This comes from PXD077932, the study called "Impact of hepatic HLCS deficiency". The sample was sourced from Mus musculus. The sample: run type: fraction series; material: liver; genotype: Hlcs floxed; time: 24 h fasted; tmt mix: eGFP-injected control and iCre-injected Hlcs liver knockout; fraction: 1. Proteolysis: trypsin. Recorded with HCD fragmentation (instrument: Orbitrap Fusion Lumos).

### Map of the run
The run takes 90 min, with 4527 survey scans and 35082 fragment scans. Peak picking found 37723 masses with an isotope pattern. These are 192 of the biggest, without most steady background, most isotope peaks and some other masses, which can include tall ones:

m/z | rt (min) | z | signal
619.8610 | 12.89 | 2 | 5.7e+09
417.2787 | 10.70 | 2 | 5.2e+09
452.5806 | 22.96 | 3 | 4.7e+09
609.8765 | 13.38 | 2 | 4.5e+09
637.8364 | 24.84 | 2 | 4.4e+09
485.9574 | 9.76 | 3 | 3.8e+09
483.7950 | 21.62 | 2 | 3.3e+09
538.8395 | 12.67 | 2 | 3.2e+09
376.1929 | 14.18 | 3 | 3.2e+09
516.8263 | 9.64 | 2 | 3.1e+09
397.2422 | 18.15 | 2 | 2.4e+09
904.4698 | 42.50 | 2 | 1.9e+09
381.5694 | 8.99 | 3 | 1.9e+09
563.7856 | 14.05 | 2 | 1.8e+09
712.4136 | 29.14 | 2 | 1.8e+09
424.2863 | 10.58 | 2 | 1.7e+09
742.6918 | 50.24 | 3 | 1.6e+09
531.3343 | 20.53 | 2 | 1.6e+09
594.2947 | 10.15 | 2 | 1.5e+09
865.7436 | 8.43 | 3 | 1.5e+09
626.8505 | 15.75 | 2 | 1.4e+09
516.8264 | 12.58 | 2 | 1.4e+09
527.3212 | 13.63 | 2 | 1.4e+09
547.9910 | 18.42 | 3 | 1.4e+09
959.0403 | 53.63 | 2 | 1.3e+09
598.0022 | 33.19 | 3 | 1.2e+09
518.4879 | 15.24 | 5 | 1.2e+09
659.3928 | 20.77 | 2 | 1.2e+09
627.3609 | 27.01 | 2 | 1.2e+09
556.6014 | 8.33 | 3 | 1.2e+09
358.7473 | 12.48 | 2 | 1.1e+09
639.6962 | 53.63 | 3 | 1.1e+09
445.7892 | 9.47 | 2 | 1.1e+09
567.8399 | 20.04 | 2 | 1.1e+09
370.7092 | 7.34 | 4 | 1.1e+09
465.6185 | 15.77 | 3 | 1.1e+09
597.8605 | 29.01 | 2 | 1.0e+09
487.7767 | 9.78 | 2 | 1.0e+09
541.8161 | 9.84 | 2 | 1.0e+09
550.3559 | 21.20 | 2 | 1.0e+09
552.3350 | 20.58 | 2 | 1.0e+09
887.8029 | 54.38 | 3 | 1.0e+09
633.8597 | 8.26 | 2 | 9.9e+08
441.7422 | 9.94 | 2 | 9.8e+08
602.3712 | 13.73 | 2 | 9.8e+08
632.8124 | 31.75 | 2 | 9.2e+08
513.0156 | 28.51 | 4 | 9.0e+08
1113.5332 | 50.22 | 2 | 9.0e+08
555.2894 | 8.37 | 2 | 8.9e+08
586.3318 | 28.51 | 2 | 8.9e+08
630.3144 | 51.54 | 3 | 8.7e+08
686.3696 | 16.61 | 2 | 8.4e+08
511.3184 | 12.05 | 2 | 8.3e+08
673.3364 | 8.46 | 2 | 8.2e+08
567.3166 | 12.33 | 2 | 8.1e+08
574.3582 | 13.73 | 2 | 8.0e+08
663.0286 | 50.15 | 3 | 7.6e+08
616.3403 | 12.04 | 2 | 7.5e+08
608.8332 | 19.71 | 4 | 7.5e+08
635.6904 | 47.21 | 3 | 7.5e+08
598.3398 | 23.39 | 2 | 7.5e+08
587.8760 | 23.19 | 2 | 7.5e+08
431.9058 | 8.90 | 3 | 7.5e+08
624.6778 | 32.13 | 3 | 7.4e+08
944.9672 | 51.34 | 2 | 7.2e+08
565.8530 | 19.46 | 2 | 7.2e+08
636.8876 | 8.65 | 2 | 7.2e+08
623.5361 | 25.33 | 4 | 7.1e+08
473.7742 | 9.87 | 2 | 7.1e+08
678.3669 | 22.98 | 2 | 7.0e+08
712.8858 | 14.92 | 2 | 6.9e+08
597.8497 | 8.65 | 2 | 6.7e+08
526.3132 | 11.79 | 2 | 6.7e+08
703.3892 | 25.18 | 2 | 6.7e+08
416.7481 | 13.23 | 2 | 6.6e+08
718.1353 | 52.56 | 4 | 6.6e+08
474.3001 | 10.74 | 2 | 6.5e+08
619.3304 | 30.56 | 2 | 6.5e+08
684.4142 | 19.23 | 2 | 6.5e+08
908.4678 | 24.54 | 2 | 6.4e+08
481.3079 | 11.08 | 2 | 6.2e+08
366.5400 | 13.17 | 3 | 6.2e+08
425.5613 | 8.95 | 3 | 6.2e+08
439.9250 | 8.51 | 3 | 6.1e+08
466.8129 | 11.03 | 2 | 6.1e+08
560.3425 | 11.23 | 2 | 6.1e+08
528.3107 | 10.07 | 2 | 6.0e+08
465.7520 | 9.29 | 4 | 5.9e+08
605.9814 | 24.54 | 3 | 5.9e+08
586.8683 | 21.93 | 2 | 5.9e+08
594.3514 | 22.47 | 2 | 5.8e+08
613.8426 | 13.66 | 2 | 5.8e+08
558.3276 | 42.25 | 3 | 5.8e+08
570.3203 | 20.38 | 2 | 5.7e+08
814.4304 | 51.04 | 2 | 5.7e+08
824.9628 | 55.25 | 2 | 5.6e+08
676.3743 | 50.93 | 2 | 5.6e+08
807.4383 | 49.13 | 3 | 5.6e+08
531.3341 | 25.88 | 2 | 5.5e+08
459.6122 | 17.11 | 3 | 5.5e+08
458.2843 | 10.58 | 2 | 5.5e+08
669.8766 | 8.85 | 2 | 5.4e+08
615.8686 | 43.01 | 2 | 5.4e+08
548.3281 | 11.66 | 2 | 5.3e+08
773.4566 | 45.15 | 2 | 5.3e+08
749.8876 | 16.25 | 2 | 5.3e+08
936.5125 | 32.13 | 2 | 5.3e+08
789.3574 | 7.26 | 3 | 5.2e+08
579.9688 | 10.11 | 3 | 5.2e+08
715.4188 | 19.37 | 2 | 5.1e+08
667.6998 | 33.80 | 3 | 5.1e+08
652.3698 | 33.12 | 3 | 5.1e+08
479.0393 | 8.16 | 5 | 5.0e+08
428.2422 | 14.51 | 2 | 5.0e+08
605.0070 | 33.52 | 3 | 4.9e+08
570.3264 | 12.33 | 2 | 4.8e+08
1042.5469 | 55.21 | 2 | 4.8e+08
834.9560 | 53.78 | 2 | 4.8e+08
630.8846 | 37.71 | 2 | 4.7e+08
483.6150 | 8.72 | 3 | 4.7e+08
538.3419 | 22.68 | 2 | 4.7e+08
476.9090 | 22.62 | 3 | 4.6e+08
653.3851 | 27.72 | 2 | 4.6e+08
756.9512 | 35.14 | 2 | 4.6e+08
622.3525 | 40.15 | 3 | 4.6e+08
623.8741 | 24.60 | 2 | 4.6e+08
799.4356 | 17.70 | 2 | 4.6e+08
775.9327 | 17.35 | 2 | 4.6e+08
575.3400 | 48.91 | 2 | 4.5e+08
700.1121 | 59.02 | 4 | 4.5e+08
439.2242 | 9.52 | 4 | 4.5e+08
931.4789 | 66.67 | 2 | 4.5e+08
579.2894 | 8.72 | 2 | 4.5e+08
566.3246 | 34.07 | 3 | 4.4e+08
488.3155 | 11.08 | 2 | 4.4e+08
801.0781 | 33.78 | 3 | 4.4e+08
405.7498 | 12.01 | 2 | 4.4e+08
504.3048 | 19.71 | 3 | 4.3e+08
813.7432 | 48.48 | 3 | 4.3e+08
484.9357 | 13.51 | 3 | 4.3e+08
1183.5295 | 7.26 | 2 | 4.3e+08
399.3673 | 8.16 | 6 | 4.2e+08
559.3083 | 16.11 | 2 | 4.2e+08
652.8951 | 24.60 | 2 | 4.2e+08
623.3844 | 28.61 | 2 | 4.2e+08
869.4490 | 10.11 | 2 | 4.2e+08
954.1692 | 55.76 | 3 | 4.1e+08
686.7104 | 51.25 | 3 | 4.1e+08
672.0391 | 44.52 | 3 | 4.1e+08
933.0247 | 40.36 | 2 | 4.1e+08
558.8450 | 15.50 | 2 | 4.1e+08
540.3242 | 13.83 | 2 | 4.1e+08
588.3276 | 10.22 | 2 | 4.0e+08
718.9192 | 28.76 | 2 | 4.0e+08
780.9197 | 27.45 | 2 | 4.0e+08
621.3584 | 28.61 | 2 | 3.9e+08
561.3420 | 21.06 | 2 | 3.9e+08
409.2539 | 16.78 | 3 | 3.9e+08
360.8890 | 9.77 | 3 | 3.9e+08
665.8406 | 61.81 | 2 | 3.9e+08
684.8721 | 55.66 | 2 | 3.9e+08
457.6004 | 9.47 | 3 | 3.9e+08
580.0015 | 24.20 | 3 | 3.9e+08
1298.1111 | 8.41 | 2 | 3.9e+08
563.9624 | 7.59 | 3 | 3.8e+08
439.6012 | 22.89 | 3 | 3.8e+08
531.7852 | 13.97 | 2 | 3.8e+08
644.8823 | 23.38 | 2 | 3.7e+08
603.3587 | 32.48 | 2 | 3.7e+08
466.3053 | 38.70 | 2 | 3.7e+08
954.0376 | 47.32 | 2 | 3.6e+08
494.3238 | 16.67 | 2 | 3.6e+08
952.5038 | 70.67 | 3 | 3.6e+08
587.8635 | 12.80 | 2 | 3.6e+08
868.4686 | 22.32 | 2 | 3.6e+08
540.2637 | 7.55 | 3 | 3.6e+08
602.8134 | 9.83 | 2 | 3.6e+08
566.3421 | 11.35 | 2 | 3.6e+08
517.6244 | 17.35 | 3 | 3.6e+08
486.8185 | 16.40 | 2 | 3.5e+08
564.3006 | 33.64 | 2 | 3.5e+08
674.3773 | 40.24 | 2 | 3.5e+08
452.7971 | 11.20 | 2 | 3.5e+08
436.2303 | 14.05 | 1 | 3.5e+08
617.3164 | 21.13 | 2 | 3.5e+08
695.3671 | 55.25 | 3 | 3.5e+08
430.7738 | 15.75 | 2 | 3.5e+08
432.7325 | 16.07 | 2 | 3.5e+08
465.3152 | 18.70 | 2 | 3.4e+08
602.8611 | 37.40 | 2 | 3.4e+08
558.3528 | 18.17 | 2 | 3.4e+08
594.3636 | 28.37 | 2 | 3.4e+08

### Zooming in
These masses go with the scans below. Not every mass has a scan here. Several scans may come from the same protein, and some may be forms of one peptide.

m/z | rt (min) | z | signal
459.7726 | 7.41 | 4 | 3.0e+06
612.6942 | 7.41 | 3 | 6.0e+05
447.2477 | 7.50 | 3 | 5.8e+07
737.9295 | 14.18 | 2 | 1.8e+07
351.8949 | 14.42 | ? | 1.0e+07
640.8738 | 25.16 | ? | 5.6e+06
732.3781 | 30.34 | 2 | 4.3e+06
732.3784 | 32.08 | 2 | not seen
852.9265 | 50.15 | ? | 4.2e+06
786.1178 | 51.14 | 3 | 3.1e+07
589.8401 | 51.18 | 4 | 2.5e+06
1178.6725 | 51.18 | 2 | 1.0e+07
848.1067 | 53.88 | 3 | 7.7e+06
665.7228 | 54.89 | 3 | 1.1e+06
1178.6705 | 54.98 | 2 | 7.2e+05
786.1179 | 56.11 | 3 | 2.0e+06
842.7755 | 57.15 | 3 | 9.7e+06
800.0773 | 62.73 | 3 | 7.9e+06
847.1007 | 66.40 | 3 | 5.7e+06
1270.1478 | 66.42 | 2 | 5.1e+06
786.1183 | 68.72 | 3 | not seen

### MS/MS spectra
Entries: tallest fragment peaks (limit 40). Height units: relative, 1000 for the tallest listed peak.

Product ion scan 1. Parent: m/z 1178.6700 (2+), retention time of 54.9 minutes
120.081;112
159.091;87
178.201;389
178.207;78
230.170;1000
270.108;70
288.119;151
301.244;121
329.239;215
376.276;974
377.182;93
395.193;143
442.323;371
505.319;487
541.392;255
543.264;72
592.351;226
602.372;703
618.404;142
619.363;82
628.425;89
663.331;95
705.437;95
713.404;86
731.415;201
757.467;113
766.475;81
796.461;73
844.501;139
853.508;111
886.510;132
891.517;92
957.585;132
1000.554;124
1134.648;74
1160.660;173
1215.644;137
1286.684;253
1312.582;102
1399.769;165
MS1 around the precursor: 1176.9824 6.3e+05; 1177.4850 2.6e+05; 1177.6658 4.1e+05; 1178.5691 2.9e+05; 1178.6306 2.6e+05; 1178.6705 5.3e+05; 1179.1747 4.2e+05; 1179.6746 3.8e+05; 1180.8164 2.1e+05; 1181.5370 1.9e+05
Interpretation: [TMT6plex]-VLVSEENTNAIIIEPEK[TMT6plex]
Reliability: 99%
Interpreted peaks:
120.081;112 ?
159.091;87 ?
178.201;389 ?
178.207;78 ?
230.170;1000 whole tag
270.108;70 ?
288.119;151 ?
301.244;121 a(1)
329.239;215 b(1)
376.276;974 y(1)
377.182;93 ?
395.193;143 ?
442.323;371 b(2)
505.319;487 y(2)
541.392;255 b(3)
543.264;72 ?
592.351;226 ?
602.372;703 y(3)
618.404;142 ?
619.363;82 ?
628.425;89 b(4)
663.331;95 ?
705.437;95 ?
713.404;86 y(4)-H2O
731.415;201 y(4)
757.467;113 b(5)
766.475;81 ?
796.461;73 ?
844.501;139 y(5)
853.508;111 ?
886.510;132 b(6)
891.517;92 ?
957.585;132 y(6)
1000.554;124 b(7)
1134.648;74 ?
1160.660;173 ?
1215.644;137 b(9)
1286.684;253 b(10)
1312.582;102 ?
1399.769;165 b(11)

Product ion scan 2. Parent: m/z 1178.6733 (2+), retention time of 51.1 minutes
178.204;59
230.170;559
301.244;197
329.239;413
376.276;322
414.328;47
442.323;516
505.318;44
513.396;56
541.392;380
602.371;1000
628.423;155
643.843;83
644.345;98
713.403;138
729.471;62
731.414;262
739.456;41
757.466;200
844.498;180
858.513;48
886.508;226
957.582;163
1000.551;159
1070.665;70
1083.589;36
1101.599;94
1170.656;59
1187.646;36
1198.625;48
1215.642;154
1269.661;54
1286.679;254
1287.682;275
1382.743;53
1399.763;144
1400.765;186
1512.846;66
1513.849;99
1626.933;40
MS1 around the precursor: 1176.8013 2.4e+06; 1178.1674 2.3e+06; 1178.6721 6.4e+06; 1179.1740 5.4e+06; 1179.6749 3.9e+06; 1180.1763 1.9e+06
Same precursor as scan 1, but 4 min earlier. Shared peaks include scan 1's b(10), b(11), y(1), y(2), y(3), y(4), y(5) and y(6).
Interpretation: [TMT6plex]-VLVSEENTNAIIIEPEK[TMT6plex]
Reliability: 99%
Interpreted peaks:
178.204;59 ?
230.170;559 whole tag
301.244;197 a(1)
329.239;413 b(1)
376.276;322 y(1)
414.328;47 a(2)
442.323;516 b(2)
505.318;44 y(2)
513.396;56 a(3)
541.392;380 b(3)
602.371;1000 y(3)
628.423;155 b(4)
643.843;83 ?
644.345;98 ?
713.403;138 y(4)-H2O
729.471;62 a(5)
731.414;262 y(4)
739.456;41 b(5)-H2O
757.466;200 b(5)
844.498;180 y(5)
858.513;48 a(6)
886.508;226 b(6)
957.582;163 y(6)
1000.551;159 b(7)
1070.665;70 y(7)
1083.589;36 b(8)-H2O
1101.599;94 b(8)
1170.656;59 ?
1187.646;36 a(9)
1198.625;48 b(9)-NH3
1215.642;154 b(9)
1269.661;54 b(10)-NH3
1286.679;254 b(10)
1287.682;275 b(10) isotope
1382.743;53 b(11)-NH3
1399.763;144 b(11)
1400.765;186 b(11) isotope
1512.846;66 b(12)
1513.849;99 b(12) isotope
1626.933;40 ?

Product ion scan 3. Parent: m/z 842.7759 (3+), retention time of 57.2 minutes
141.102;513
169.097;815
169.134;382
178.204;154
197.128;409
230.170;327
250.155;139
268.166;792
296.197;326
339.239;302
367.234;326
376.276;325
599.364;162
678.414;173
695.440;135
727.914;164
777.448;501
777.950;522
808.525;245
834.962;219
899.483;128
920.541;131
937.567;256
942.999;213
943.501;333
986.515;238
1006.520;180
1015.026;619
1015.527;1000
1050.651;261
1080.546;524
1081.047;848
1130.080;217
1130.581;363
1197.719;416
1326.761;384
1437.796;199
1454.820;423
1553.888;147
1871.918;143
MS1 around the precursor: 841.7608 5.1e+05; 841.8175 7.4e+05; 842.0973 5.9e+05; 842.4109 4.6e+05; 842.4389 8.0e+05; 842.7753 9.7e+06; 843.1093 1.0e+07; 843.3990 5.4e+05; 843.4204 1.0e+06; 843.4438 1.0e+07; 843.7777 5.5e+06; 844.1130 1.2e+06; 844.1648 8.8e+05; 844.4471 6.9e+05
Interpretation: APVVMGSSEDVQEFLEIYRK[TMT6plex]
Reliability: 99%
Interpreted peaks:
141.102;513 a(2)
169.097;815 b(2)
169.134;382 PV-CO internal
178.204;154 ?
197.128;409 PV internal
230.170;327 whole tag
250.155;139 b(3)-H2O
268.166;792 b(3)
296.197;326 PVV internal
339.239;302 a(4)
367.234;326 b(4)
376.276;325 y(1)
599.364;162 y(7) 2+
678.414;173 y(3)-NH3
695.440;135 y(3)
727.914;164 y(9) 2+
777.448;501 y(10) 2+
777.950;522 y(10) 2+ isotope
808.525;245 y(4)
834.962;219 y(11) 2+
899.483;128 y(12) 2+
920.541;131 y(5)-NH3
937.567;256 y(5)
942.999;213 y(13) 2+
943.501;333 y(13) 2+ isotope
986.515;238 y(14) 2+
1006.520;180 y(15)-NH3 2+
1015.026;619 y(15) 2+
1015.527;1000 y(15) 2+ isotope
1050.651;261 y(6)
1080.546;524 y(16) 2+
1081.047;848 y(16) 2+ isotope
1130.080;217 y(17) 2+
1130.581;363 y(17) 2+ isotope
1197.719;416 y(7)
1326.761;384 y(8)
1437.796;199 y(9)-NH3
1454.820;423 y(9)
1553.888;147 y(10)
1871.918;143 ?

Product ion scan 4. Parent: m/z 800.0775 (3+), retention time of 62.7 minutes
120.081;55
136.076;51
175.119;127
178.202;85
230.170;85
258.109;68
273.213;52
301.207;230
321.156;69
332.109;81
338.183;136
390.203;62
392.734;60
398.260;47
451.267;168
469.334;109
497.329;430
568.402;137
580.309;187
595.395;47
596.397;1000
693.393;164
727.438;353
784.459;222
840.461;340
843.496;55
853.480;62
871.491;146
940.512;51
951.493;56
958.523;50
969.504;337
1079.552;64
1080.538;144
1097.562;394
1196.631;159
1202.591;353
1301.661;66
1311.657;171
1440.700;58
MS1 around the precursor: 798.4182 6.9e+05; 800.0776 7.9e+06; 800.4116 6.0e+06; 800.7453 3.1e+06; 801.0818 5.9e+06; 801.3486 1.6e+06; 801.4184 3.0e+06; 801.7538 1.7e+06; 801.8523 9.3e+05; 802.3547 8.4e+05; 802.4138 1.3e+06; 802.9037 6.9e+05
Interpretation: [TMT6plex]-APVVMGSSEDVQEFLEIYR
Reliability: 99%
Interpreted peaks:
120.081;55 imm F
136.076;51 imm Y
175.119;127 y(1)
178.202;85 ?
230.170;85 whole tag
258.109;68 QE internal
273.213;52 a(1)
301.207;230 b(1)
321.156;69 y(2)-NH3
332.109;81 SED internal
338.183;136 y(2)
390.203;62 EFL internal
392.734;60 ?
398.260;47 b(2)
451.267;168 y(3)
469.334;109 a(3)
497.329;430 b(3)
568.402;137 a(4)
580.309;187 y(4)
595.395;47 ?
596.397;1000 b(4)
693.393;164 y(5)
727.438;353 b(5)
784.459;222 b(6)
840.461;340 y(6)
843.496;55 a(7)
853.480;62 b(7)-H2O
871.491;146 b(7)
940.512;51 b(8)-H2O
951.493;56 y(7)-H2O
958.523;50 b(8)
969.504;337 y(7)
1079.552;64 y(8)-H2O
1080.538;144 y(8)-NH3
1097.562;394 y(8)
1196.631;159 y(9)
1202.591;353 b(10)
1301.661;66 b(11)
1311.657;171 y(10)
1440.700;58 y(11)

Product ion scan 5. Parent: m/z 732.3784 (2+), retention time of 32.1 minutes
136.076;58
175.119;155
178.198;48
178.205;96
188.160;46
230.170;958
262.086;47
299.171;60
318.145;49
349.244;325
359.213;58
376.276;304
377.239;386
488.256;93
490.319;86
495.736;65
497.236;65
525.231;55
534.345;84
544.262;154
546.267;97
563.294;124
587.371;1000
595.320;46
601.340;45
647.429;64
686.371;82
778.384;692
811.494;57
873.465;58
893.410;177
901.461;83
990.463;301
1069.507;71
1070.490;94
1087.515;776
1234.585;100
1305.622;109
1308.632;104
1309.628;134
Interpretation: [TMT6plex]-FPPDGSAPYGAR
Reliability: 99%
Interpreted peaks:
136.076;58 imm Y
175.119;155 y(1)
178.198;48 ?
178.205;96 ?
188.160;46 ?
230.170;958 whole tag
262.086;47 ?
299.171;60 ?
318.145;49 PYG internal
349.244;325 a(1)
359.213;58 ?
376.276;304 ?
377.239;386 b(1)
488.256;93 ?
490.319;86 ?
495.736;65 y(10) 2+
497.236;65 ?
525.231;55 PPDGSA internal
534.345;84 ?
544.262;154 y(11) 2+
546.267;97 y(5)-NH3
563.294;124 y(5)
587.371;1000 ?
595.320;46 ?
601.340;45 ?
647.429;64 ?
686.371;82 b(4)
778.384;692 y(8)
811.494;57 ?
873.465;58 a(7)
893.410;177 y(9)
901.461;83 b(7)
990.463;301 y(10)
1069.507;71 y(11)-H2O
1070.490;94 y(11)-NH3
1087.515;776 y(11)
1234.585;100 ?
1305.622;109 ?
1308.632;104 ?
1309.628;134 ?

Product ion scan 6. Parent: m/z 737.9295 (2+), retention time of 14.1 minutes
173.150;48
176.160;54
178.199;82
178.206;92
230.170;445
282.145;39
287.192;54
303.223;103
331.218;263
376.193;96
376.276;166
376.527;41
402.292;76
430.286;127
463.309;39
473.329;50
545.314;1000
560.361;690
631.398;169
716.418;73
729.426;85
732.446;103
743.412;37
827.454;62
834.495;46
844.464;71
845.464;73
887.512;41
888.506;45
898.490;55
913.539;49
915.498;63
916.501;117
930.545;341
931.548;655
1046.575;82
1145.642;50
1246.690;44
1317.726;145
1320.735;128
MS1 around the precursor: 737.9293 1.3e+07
Interpretation: [TMT6plex]-TVDPTTAPSK[TMT6plex]
Reliability: 99%
Interpreted peaks:
173.150;48 ?
176.160;54 ?
178.199;82 ?
178.206;92 ?
230.170;445 whole tag
282.145;39 ?
287.192;54 ?
303.223;103 a(1)
331.218;263 b(1)
376.193;96 ?
376.276;166 y(1)
376.527;41 ?
402.292;76 a(2)
430.286;127 b(2)
463.309;39 y(2)
473.329;50 ?
545.314;1000 b(3)
560.361;690 y(3)
631.398;169 y(4)
716.418;73 ?
729.426;85 ?
732.446;103 y(5)
743.412;37 b(5)
827.454;62 ?
834.495;46 ?
844.464;71 b(6)
845.464;73 b(6) isotope
887.512;41 ?
888.506;45 ?
898.490;55 ?
913.539;49 ?
915.498;63 b(7)
916.501;117 ?
930.545;341 y(7)
931.548;655 ?
1046.575;82 ?
1145.642;50 ?
1246.690;44 ?
1317.726;145 ?
1320.735;128 ?

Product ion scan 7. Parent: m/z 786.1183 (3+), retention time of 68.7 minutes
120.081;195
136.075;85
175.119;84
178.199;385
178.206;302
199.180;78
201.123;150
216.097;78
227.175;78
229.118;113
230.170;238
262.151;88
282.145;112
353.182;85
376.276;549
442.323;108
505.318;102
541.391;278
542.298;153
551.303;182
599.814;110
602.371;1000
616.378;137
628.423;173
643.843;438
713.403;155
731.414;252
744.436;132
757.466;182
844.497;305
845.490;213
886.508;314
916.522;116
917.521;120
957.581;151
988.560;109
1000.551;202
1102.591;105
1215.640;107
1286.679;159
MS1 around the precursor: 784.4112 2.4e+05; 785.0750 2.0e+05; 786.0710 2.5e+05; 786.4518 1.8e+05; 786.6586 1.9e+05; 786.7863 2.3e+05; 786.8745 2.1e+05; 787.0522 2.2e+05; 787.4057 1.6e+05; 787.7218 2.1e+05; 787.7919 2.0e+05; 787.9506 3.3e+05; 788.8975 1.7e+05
The same neutral mass as scan 2, in a different charge state, but 18 min later. The peaks in common include that scan's b(9), b(10), y(1), y(2), y(3), y(4), y(5) and y(6).
Interpretation: [TMT6plex]-VLVSEENTNAIIIEPEK[TMT6plex]
Reliability: 99%
Interpreted peaks:
120.081;195 ?
136.075;85 ?
175.119;84 ?
178.199;385 ?
178.206;302 ?
199.180;78 II-CO internal
201.123;150 ?
216.097;78 NT internal
227.175;78 II internal
229.118;113 ?
230.170;238 whole tag
262.151;88 ?
282.145;112 ?
353.182;85 ?
376.276;549 y(1)
442.323;108 b(2)
505.318;102 y(2)
541.391;278 b(3)
542.298;153 ?
551.303;182 ?
599.814;110 ?
602.371;1000 y(3)
616.378;137 ?
628.423;173 b(4)
643.843;438 ?
713.403;155 y(4)-H2O
731.414;252 y(4)
744.436;132 ?
757.466;182 b(5)
844.497;305 y(5)
845.490;213 ?
886.508;314 b(6)
916.522;116 ?
917.521;120 ?
957.581;151 y(6)
988.560;109 ?
1000.551;202 b(7)
1102.591;105 ?
1215.640;107 b(9)
1286.679;159 b(10)

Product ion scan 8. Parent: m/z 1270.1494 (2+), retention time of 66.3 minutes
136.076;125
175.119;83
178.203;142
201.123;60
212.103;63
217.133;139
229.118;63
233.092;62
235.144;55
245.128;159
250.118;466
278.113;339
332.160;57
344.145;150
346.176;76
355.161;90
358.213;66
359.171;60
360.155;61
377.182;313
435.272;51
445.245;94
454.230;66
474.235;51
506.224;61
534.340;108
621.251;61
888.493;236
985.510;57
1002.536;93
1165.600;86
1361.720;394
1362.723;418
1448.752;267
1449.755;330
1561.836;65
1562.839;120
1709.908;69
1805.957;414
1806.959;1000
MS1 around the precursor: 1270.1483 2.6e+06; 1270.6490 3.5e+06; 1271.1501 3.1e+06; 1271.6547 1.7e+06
Interpretation: NYVEDIPFLSPVYNPQEVFIR
Reliability: 99%
Interpreted peaks:
136.076;125 imm Y
175.119;83 y(1)
178.203;142 ?
201.123;60 LS internal
212.103;63 NP internal
217.133;139 PF-CO internal
229.118;63 VE internal
233.092;62 ?
235.144;55 ?
245.128;159 PF internal
250.118;466 a(2)
278.113;339 b(2)
332.160;57 ?
344.145;150 VED internal
346.176;76 ?
355.161;90 PQE internal
358.213;66 IPF internal
359.171;60 b(3)-H2O
360.155;61 b(3)-NH3
377.182;313 b(3)
435.272;51 y(3)
445.245;94 PFLS internal
454.230;66 PQEV internal
474.235;51 PVYN internal
506.224;61 b(4)
534.340;108 y(4)
621.251;61 b(5)
888.493;236 y(7)
985.510;57 y(8)-NH3
1002.536;93 y(8)
1165.600;86 y(9)
1361.720;394 y(11)
1362.723;418 y(11) isotope
1448.752;267 y(12)
1449.755;330 y(12) isotope
1561.836;65 y(13)
1562.839;120 y(13) isotope
1709.908;69 ?
1805.957;414 y(15)
1806.959;1000 ?

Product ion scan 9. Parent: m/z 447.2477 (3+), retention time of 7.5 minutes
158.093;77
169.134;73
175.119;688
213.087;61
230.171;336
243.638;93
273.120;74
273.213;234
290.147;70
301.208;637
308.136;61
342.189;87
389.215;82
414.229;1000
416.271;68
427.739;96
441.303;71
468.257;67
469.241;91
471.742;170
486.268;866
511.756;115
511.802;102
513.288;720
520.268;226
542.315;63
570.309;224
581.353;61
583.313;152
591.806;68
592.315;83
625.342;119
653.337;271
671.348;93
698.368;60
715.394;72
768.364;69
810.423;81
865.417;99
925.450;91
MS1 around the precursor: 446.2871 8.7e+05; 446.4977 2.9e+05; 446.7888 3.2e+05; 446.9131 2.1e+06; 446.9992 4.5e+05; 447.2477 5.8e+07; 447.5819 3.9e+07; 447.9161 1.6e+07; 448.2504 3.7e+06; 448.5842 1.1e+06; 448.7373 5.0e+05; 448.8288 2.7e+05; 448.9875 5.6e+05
Interpretation: [TMT6plex]-APN[Deamidated]GQRPVDR
Reliability: 99%
Interpreted peaks:
158.093;77 y(1)-NH3
169.134;73 ?
175.119;688 y(1)
213.087;61 PN[Deamidated] internal
230.171;336 whole tag
243.638;93 y(4) 2+
273.120;74 y(2)-NH3
273.213;234 a(1)
290.147;70 y(2)
301.208;637 b(1)
308.136;61 ?
342.189;87 GQR internal
389.215;82 y(3)
414.229;1000 y(7) 2+
416.271;68 ?
427.739;96 b(6) 2+
441.303;71 ?
468.257;67 y(4)-H2O
469.241;91 y(4)-NH3
471.742;170 y(8) 2+
486.268;866 y(4)
511.756;115 y(9)-NH3 2+
511.802;102 ?
513.288;720 b(3)
520.268;226 y(9) 2+
542.315;63 a(4)
570.309;224 b(4)
581.353;61 ?
583.313;152 b(9) 2+
591.806;68 ?
592.315;83 ?
625.342;119 y(5)-NH3
653.337;271 ?
671.348;93 ?
698.368;60 b(5)
715.394;72 ?
768.364;69 ?
810.423;81 y(7)-NH3
865.417;99 ?
925.450;91 y(8)-NH3

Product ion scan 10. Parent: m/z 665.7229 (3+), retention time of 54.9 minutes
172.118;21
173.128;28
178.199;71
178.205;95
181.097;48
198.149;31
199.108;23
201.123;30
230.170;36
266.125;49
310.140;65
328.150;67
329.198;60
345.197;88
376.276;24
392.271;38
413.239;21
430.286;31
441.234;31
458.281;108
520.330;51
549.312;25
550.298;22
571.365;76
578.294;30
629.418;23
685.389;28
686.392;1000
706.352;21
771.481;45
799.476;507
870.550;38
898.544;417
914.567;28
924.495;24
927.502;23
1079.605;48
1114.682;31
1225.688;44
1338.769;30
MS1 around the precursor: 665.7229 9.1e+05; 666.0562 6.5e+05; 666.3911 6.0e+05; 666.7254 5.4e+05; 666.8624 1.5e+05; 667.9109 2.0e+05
Interpretation: [TMT6plex]-DILDIVPTEIH[Oxidation]QK[TMT6plex]
Reliability: 30%
Interpreted peaks:
172.118;21 ?
173.128;28 ?
178.199;71 ?
178.205;95 ?
181.097;48 PT-H2O internal
198.149;31 ?
199.108;23 PT internal
201.123;30 ?
230.170;36 whole tag
266.125;49 ?
310.140;65 PTE-H2O internal
328.150;67 PTE internal
329.198;60 y(3) 2+
345.197;88 b(1)
376.276;24 y(1)
392.271;38 ?
413.239;21 ?
430.286;31 a(2)
441.234;31 PTEI internal
458.281;108 b(2)
520.330;51 ?
549.312;25 y(7) 2+
550.298;22 ?
571.365;76 b(3)
578.294;30 ?
629.418;23 ?
685.389;28 ?
686.392;1000 b(4)
706.352;21 ?
771.481;45 a(5)
799.476;507 b(5)
870.550;38 a(6)
898.544;417 b(6)
914.567;28 ?
924.495;24 ?
927.502;23 ?
1079.605;48 y(7)-H2O
1114.682;31 ?
1225.688;44 b(9)
1338.769;30 b(10)

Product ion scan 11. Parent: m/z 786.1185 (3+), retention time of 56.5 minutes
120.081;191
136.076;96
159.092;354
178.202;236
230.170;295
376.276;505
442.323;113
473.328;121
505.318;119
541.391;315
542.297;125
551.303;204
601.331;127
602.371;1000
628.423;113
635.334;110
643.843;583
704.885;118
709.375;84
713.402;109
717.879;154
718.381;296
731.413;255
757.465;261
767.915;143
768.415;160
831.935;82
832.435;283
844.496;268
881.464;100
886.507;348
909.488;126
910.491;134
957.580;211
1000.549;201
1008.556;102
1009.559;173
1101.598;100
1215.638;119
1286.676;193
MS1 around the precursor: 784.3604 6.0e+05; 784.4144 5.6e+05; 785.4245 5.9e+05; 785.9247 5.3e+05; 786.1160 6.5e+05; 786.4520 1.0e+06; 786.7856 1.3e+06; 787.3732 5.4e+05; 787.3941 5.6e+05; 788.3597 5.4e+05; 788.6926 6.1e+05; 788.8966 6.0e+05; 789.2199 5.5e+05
Same precursor as scan 7, but 12 min earlier. The peaks in common include scan 7's b(9), b(10), y(1), y(2), y(3), y(4), y(5) and y(6).
Interpretation: [TMT6plex]-VLVSEENTNAIIIEPEK[TMT6plex]
Reliability: 99%
Interpreted peaks:
120.081;191 ?
136.076;96 ?
159.092;354 ?
178.202;236 ?
230.170;295 whole tag
376.276;505 y(1)
442.323;113 b(2)
473.328;121 ?
505.318;119 y(2)
541.391;315 b(3)
542.297;125 ?
551.303;204 ?
601.331;127 ?
602.371;1000 y(3)
628.423;113 b(4)
635.334;110 ?
643.843;583 ?
704.885;118 ?
709.375;84 ?
713.402;109 y(4)-H2O
717.879;154 ?
718.381;296 ?
731.413;255 y(4)
757.465;261 b(5)
767.915;143 ?
768.415;160 ?
831.935;82 ?
832.435;283 ?
844.496;268 y(5)
881.464;100 ?
886.507;348 b(6)
909.488;126 ?
910.491;134 ?
957.580;211 y(6)
1000.549;201 b(7)
1008.556;102 ?
1009.559;173 ?
1101.598;100 b(8)
1215.638;119 b(9)
1286.676;193 b(10)

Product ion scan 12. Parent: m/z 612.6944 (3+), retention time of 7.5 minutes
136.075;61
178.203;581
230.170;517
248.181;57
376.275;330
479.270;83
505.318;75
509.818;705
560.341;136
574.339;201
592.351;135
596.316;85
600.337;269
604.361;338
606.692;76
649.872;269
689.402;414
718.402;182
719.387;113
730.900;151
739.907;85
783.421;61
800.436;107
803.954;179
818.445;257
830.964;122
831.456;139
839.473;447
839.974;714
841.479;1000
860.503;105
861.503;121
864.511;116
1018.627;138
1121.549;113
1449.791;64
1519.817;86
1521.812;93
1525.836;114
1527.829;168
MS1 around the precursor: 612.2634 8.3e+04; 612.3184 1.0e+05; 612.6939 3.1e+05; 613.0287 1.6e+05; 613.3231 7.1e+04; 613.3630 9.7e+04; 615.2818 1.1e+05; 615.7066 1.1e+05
Interpretation: [TMT6plex]-KK[TMT6plex]STDEPSEK[TMT6plex]
Reliability: 90%
Other candidates: K[TMT6plex]K[TMT6plex]STDEPSEK[TMT6plex] (5%)
Too few site-determining ions to place the modification firmly.
Interpreted peaks, taking the likeliest candidate:
136.075;61 ?
178.203;581 ?
230.170;517 whole tag
248.181;57 ?
376.275;330 y(1)
479.270;83 ?
505.318;75 y(2)
509.818;705 b(5) 2+
560.341;136 ?
574.339;201 b(6) 2+
592.351;135 y(3)
596.316;85 ?
600.337;269 ?
604.361;338 ?
606.692;76 p-H2O 3+
649.872;269 ?
689.402;414 y(4)
718.402;182 ?
719.387;113 ?
730.900;151 b(9) 2+
739.907;85 y(9) 2+
783.421;61 ?
800.436;107 y(5)-H2O
803.954;179 ?
818.445;257 y(5)
830.964;122 ?
831.456;139 ?
839.473;447 ?
839.974;714 ?
841.479;1000 ?
860.503;105 ?
861.503;121 ?
864.511;116 ?
1018.627;138 b(5)
1121.549;113 y(8)
1449.791;64 ?
1519.817;86 ?
1521.812;93 ?
1525.836;114 ?
1527.829;168 ?

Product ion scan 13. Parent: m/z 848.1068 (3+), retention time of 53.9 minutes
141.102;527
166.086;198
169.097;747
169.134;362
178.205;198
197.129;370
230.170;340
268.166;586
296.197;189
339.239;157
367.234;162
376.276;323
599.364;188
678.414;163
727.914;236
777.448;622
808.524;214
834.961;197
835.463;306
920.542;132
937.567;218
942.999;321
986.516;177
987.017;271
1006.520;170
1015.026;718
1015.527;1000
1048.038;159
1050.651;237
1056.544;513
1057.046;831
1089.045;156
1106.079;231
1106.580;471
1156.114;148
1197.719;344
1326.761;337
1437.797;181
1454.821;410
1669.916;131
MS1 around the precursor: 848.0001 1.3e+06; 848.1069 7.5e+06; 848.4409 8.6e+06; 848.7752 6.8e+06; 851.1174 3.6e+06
Compared with scan 3, this peptide measures about 15.99 Da heavier. Recurring here: scan 3's y(8), y(9), y(9) 2+, y(10) 2+, y(11) 2+, y(13) 2+, y(14) 2+ and y(15) 2+.
Interpretation: APVVM[Oxidation]GSSEDVQEFLEIYRK[TMT6plex]
Reliability: 99%
Interpreted peaks:
141.102;527 a(2)
166.086;198 ?
169.097;747 b(2)
169.134;362 PV-CO internal
178.205;198 ?
197.129;370 PV internal
230.170;340 whole tag
268.166;586 b(3)
296.197;189 PVV internal
339.239;157 a(4)
367.234;162 b(4)
376.276;323 y(1)
599.364;188 y(7) 2+
678.414;163 y(3)-NH3
727.914;236 y(9) 2+
777.448;622 y(10) 2+
808.524;214 y(4)
834.961;197 y(11) 2+
835.463;306 y(11) 2+ isotope
920.542;132 y(5)-NH3
937.567;218 y(5)
942.999;321 y(13) 2+
986.516;177 y(14) 2+
987.017;271 y(14) 2+ isotope
1006.520;170 y(15)-NH3 2+
1015.026;718 y(15) 2+
1015.527;1000 y(15) 2+ isotope
1048.038;159 ?
1050.651;237 y(6)
1056.544;513 ?
1057.046;831 ?
1089.045;156 ?
1106.079;231 ?
1106.580;471 ?
1156.114;148 ?
1197.719;344 y(7)
1326.761;337 y(8)
1437.797;181 y(9)-NH3
1454.821;410 y(9)
1669.916;131 ?

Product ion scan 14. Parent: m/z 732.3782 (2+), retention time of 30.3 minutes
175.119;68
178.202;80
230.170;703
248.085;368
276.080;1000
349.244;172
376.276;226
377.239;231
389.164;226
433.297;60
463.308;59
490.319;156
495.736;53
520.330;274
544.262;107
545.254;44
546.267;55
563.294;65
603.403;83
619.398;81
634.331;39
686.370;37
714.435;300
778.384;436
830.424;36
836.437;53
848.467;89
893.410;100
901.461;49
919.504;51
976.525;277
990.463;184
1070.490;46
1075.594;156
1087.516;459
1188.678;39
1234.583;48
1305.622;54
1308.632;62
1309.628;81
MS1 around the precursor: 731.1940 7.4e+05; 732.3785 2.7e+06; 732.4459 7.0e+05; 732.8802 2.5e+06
The same precursor as scan 5, but 2 min earlier. Shared peaks include scan 5's y(1), y(5), y(8), y(9), y(10), y(10) 2+, y(11) and y(11) 2+.
Interpretation: [TMT6plex]-FPPDGSAPYGAR
Reliability: 99%
Interpreted peaks:
175.119;68 y(1)
178.202;80 ?
230.170;703 whole tag
248.085;368 ?
276.080;1000 ?
349.244;172 a(1)
376.276;226 ?
377.239;231 b(1)
389.164;226 ?
433.297;60 ?
463.308;59 ?
490.319;156 ?
495.736;53 y(10) 2+
520.330;274 ?
544.262;107 y(11) 2+
545.254;44 ?
546.267;55 y(5)-NH3
563.294;65 y(5)
603.403;83 ?
619.398;81 ?
634.331;39 y(6)
686.370;37 b(4)
714.435;300 ?
778.384;436 y(8)
830.424;36 b(6)
836.437;53 ?
848.467;89 ?
893.410;100 y(9)
901.461;49 b(7)
919.504;51 ?
976.525;277 ?
990.463;184 y(10)
1070.490;46 y(11)-NH3
1075.594;156 ?
1087.516;459 y(11)
1188.678;39 ?
1234.583;48 ?
1305.622;54 ?
1308.632;62 ?
1309.628;81 ?

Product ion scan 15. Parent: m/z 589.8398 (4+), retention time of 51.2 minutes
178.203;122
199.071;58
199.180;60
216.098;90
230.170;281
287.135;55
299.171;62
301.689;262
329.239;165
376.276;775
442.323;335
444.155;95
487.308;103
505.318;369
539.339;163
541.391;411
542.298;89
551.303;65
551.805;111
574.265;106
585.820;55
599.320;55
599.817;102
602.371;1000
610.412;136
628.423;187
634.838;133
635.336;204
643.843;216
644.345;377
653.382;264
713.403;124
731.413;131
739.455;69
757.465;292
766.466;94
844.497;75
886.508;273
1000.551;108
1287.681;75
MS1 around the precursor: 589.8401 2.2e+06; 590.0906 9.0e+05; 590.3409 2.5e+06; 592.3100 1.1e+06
The same neutral mass as scan 2, in a different charge state and at about the same time. The peaks in common include that scan's b(5), b(6), b(7), y(1), y(2), y(3), y(4) and y(5).
Interpretation: [TMT6plex]-VLVSEENTNAIIIEPEK[TMT6plex]
Reliability: 99%
Interpreted peaks:
178.203;122 ?
199.071;58 ?
199.180;60 ?
216.098;90 NT internal
230.170;281 whole tag
287.135;55 TNA internal
299.171;62 NAI internal
301.689;262 y(3) 2+
329.239;165 b(1)
376.276;775 y(1)
442.323;335 b(2)
444.155;95 ?
487.308;103 y(2)-H2O
505.318;369 y(2)
539.339;163 ?
541.391;411 b(3)
542.298;89 ?
551.303;65 ?
551.805;111 ?
574.265;106 ?
585.820;55 ?
599.320;55 ?
599.817;102 ?
602.371;1000 y(3)
610.412;136 b(4)-H2O
628.423;187 b(4)
634.838;133 ?
635.336;204 ?
643.843;216 ?
644.345;377 ?
653.382;264 ?
713.403;124 y(4)-H2O
731.413;131 y(4)
739.455;69 b(5)-H2O
757.465;292 b(5)
766.466;94 ?
844.497;75 y(5)
886.508;273 b(6)
1000.551;108 b(7)
1287.681;75 ?

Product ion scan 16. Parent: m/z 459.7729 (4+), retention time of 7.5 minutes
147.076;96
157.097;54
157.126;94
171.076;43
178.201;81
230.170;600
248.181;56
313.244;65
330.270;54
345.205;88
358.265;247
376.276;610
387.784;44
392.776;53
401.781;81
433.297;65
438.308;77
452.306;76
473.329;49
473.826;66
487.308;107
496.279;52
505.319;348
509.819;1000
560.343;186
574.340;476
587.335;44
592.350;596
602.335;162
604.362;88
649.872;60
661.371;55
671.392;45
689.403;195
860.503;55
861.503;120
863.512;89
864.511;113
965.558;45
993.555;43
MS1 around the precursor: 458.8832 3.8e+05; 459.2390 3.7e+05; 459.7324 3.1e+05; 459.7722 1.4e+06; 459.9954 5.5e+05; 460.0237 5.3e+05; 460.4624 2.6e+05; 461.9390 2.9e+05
The same neutral mass as scan 12, in a different charge state and at about the same time. The peaks in common include scan 12's b(5) 2+, b(6) 2+, y(1), y(2), y(3) and y(4).
Interpretation: [TMT6plex]-KK[TMT6plex]STDEPSEK[TMT6plex]
Reliability: 95%
Interpreted peaks:
147.076;96 ?
157.097;54 ?
157.126;94 ?
171.076;43 ?
178.201;81 ?
230.170;600 whole tag
248.181;56 ?
313.244;65 ?
330.270;54 a(1)
345.205;88 y(4) 2+
358.265;247 b(1)
376.276;610 y(1)
387.784;44 ?
392.776;53 b(3)-H2O 2+
401.781;81 b(3) 2+
433.297;65 ?
438.308;77 ?
452.306;76 b(4) 2+
473.329;49 ?
473.826;66 ?
487.308;107 y(2)-H2O
496.279;52 ?
505.319;348 y(2)
509.819;1000 b(5) 2+
560.343;186 ?
574.340;476 b(6) 2+
587.335;44 ?
592.350;596 y(3)
602.335;162 ?
604.362;88 ?
649.872;60 ?
661.371;55 K[TMT6plex]STD internal
671.392;45 y(4)-H2O
689.403;195 y(4)
860.503;55 ?
861.503;120 ?
863.512;89 ?
864.511;113 ?
965.558;45 ?
993.555;43 ?

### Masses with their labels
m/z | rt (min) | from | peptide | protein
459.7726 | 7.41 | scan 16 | [TMT6plex]-KK[TMT6plex]STDEPSEK[TMT6plex] | Fbp1
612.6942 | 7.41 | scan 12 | [TMT6plex]-KK[TMT6plex]STDEPSEK[TMT6plex] (site uncertain) | Fbp1
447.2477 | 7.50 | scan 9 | [TMT6plex]-APN[Deamidated]GQRPVDR | Acp6
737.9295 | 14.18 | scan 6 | [TMT6plex]-TVDPTTAPSK[TMT6plex] | Acp6
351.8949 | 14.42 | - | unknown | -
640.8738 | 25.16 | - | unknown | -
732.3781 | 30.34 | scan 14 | [TMT6plex]-FPPDGSAPYGAR | Fbp1
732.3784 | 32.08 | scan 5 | [TMT6plex]-FPPDGSAPYGAR | Fbp1
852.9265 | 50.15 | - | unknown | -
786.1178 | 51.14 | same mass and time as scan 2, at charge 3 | [TMT6plex]-VLVSEENTNAIIIEPEK[TMT6plex] | Fbp1
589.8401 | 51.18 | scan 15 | [TMT6plex]-VLVSEENTNAIIIEPEK[TMT6plex] | Fbp1
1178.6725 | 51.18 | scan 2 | [TMT6plex]-VLVSEENTNAIIIEPEK[TMT6plex] | Fbp1
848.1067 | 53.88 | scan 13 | APVVM[Oxidation]GSSEDVQEFLEIYRK[TMT6plex] | Fbp1
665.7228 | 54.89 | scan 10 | [TMT6plex]-DILDIVPTEIH[Oxidation]QK[TMT6plex] (only a guess) | Fbp1, if the peptide is right
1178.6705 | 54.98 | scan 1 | [TMT6plex]-VLVSEENTNAIIIEPEK[TMT6plex] | Fbp1
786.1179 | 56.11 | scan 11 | [TMT6plex]-VLVSEENTNAIIIEPEK[TMT6plex] | Fbp1
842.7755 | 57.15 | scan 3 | APVVMGSSEDVQEFLEIYRK[TMT6plex] | Fbp1
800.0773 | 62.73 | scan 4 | [TMT6plex]-APVVMGSSEDVQEFLEIYR | Fbp1
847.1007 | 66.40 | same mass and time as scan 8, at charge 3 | NYVEDIPFLSPVYNPQEVFIR | Acp6
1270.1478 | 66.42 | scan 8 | NYVEDIPFLSPVYNPQEVFIR | Acp6
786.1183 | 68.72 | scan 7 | [TMT6plex]-VLVSEENTNAIIIEPEK[TMT6plex] | Fbp1

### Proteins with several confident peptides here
- Scans 1, 2, 3, 4, 5, 7, 11, 12, 13, 14, 15 and 16: 5 peptides of Fructose-1,6-bisphosphatase 1 (Fbp1, Q9QXD6). These scans cover residues 94-110, 142-151, 233-244 and 315-334 of its 338 residues. Scan 10 may belong here too.
- Scans 6, 8 and 9: 3 peptides of Lysophosphatidic acid phosphatase type 6 (Acp6, Q8BP40). These scans cover residues 29-38, 135-155 and 307-316 of its 418 residues.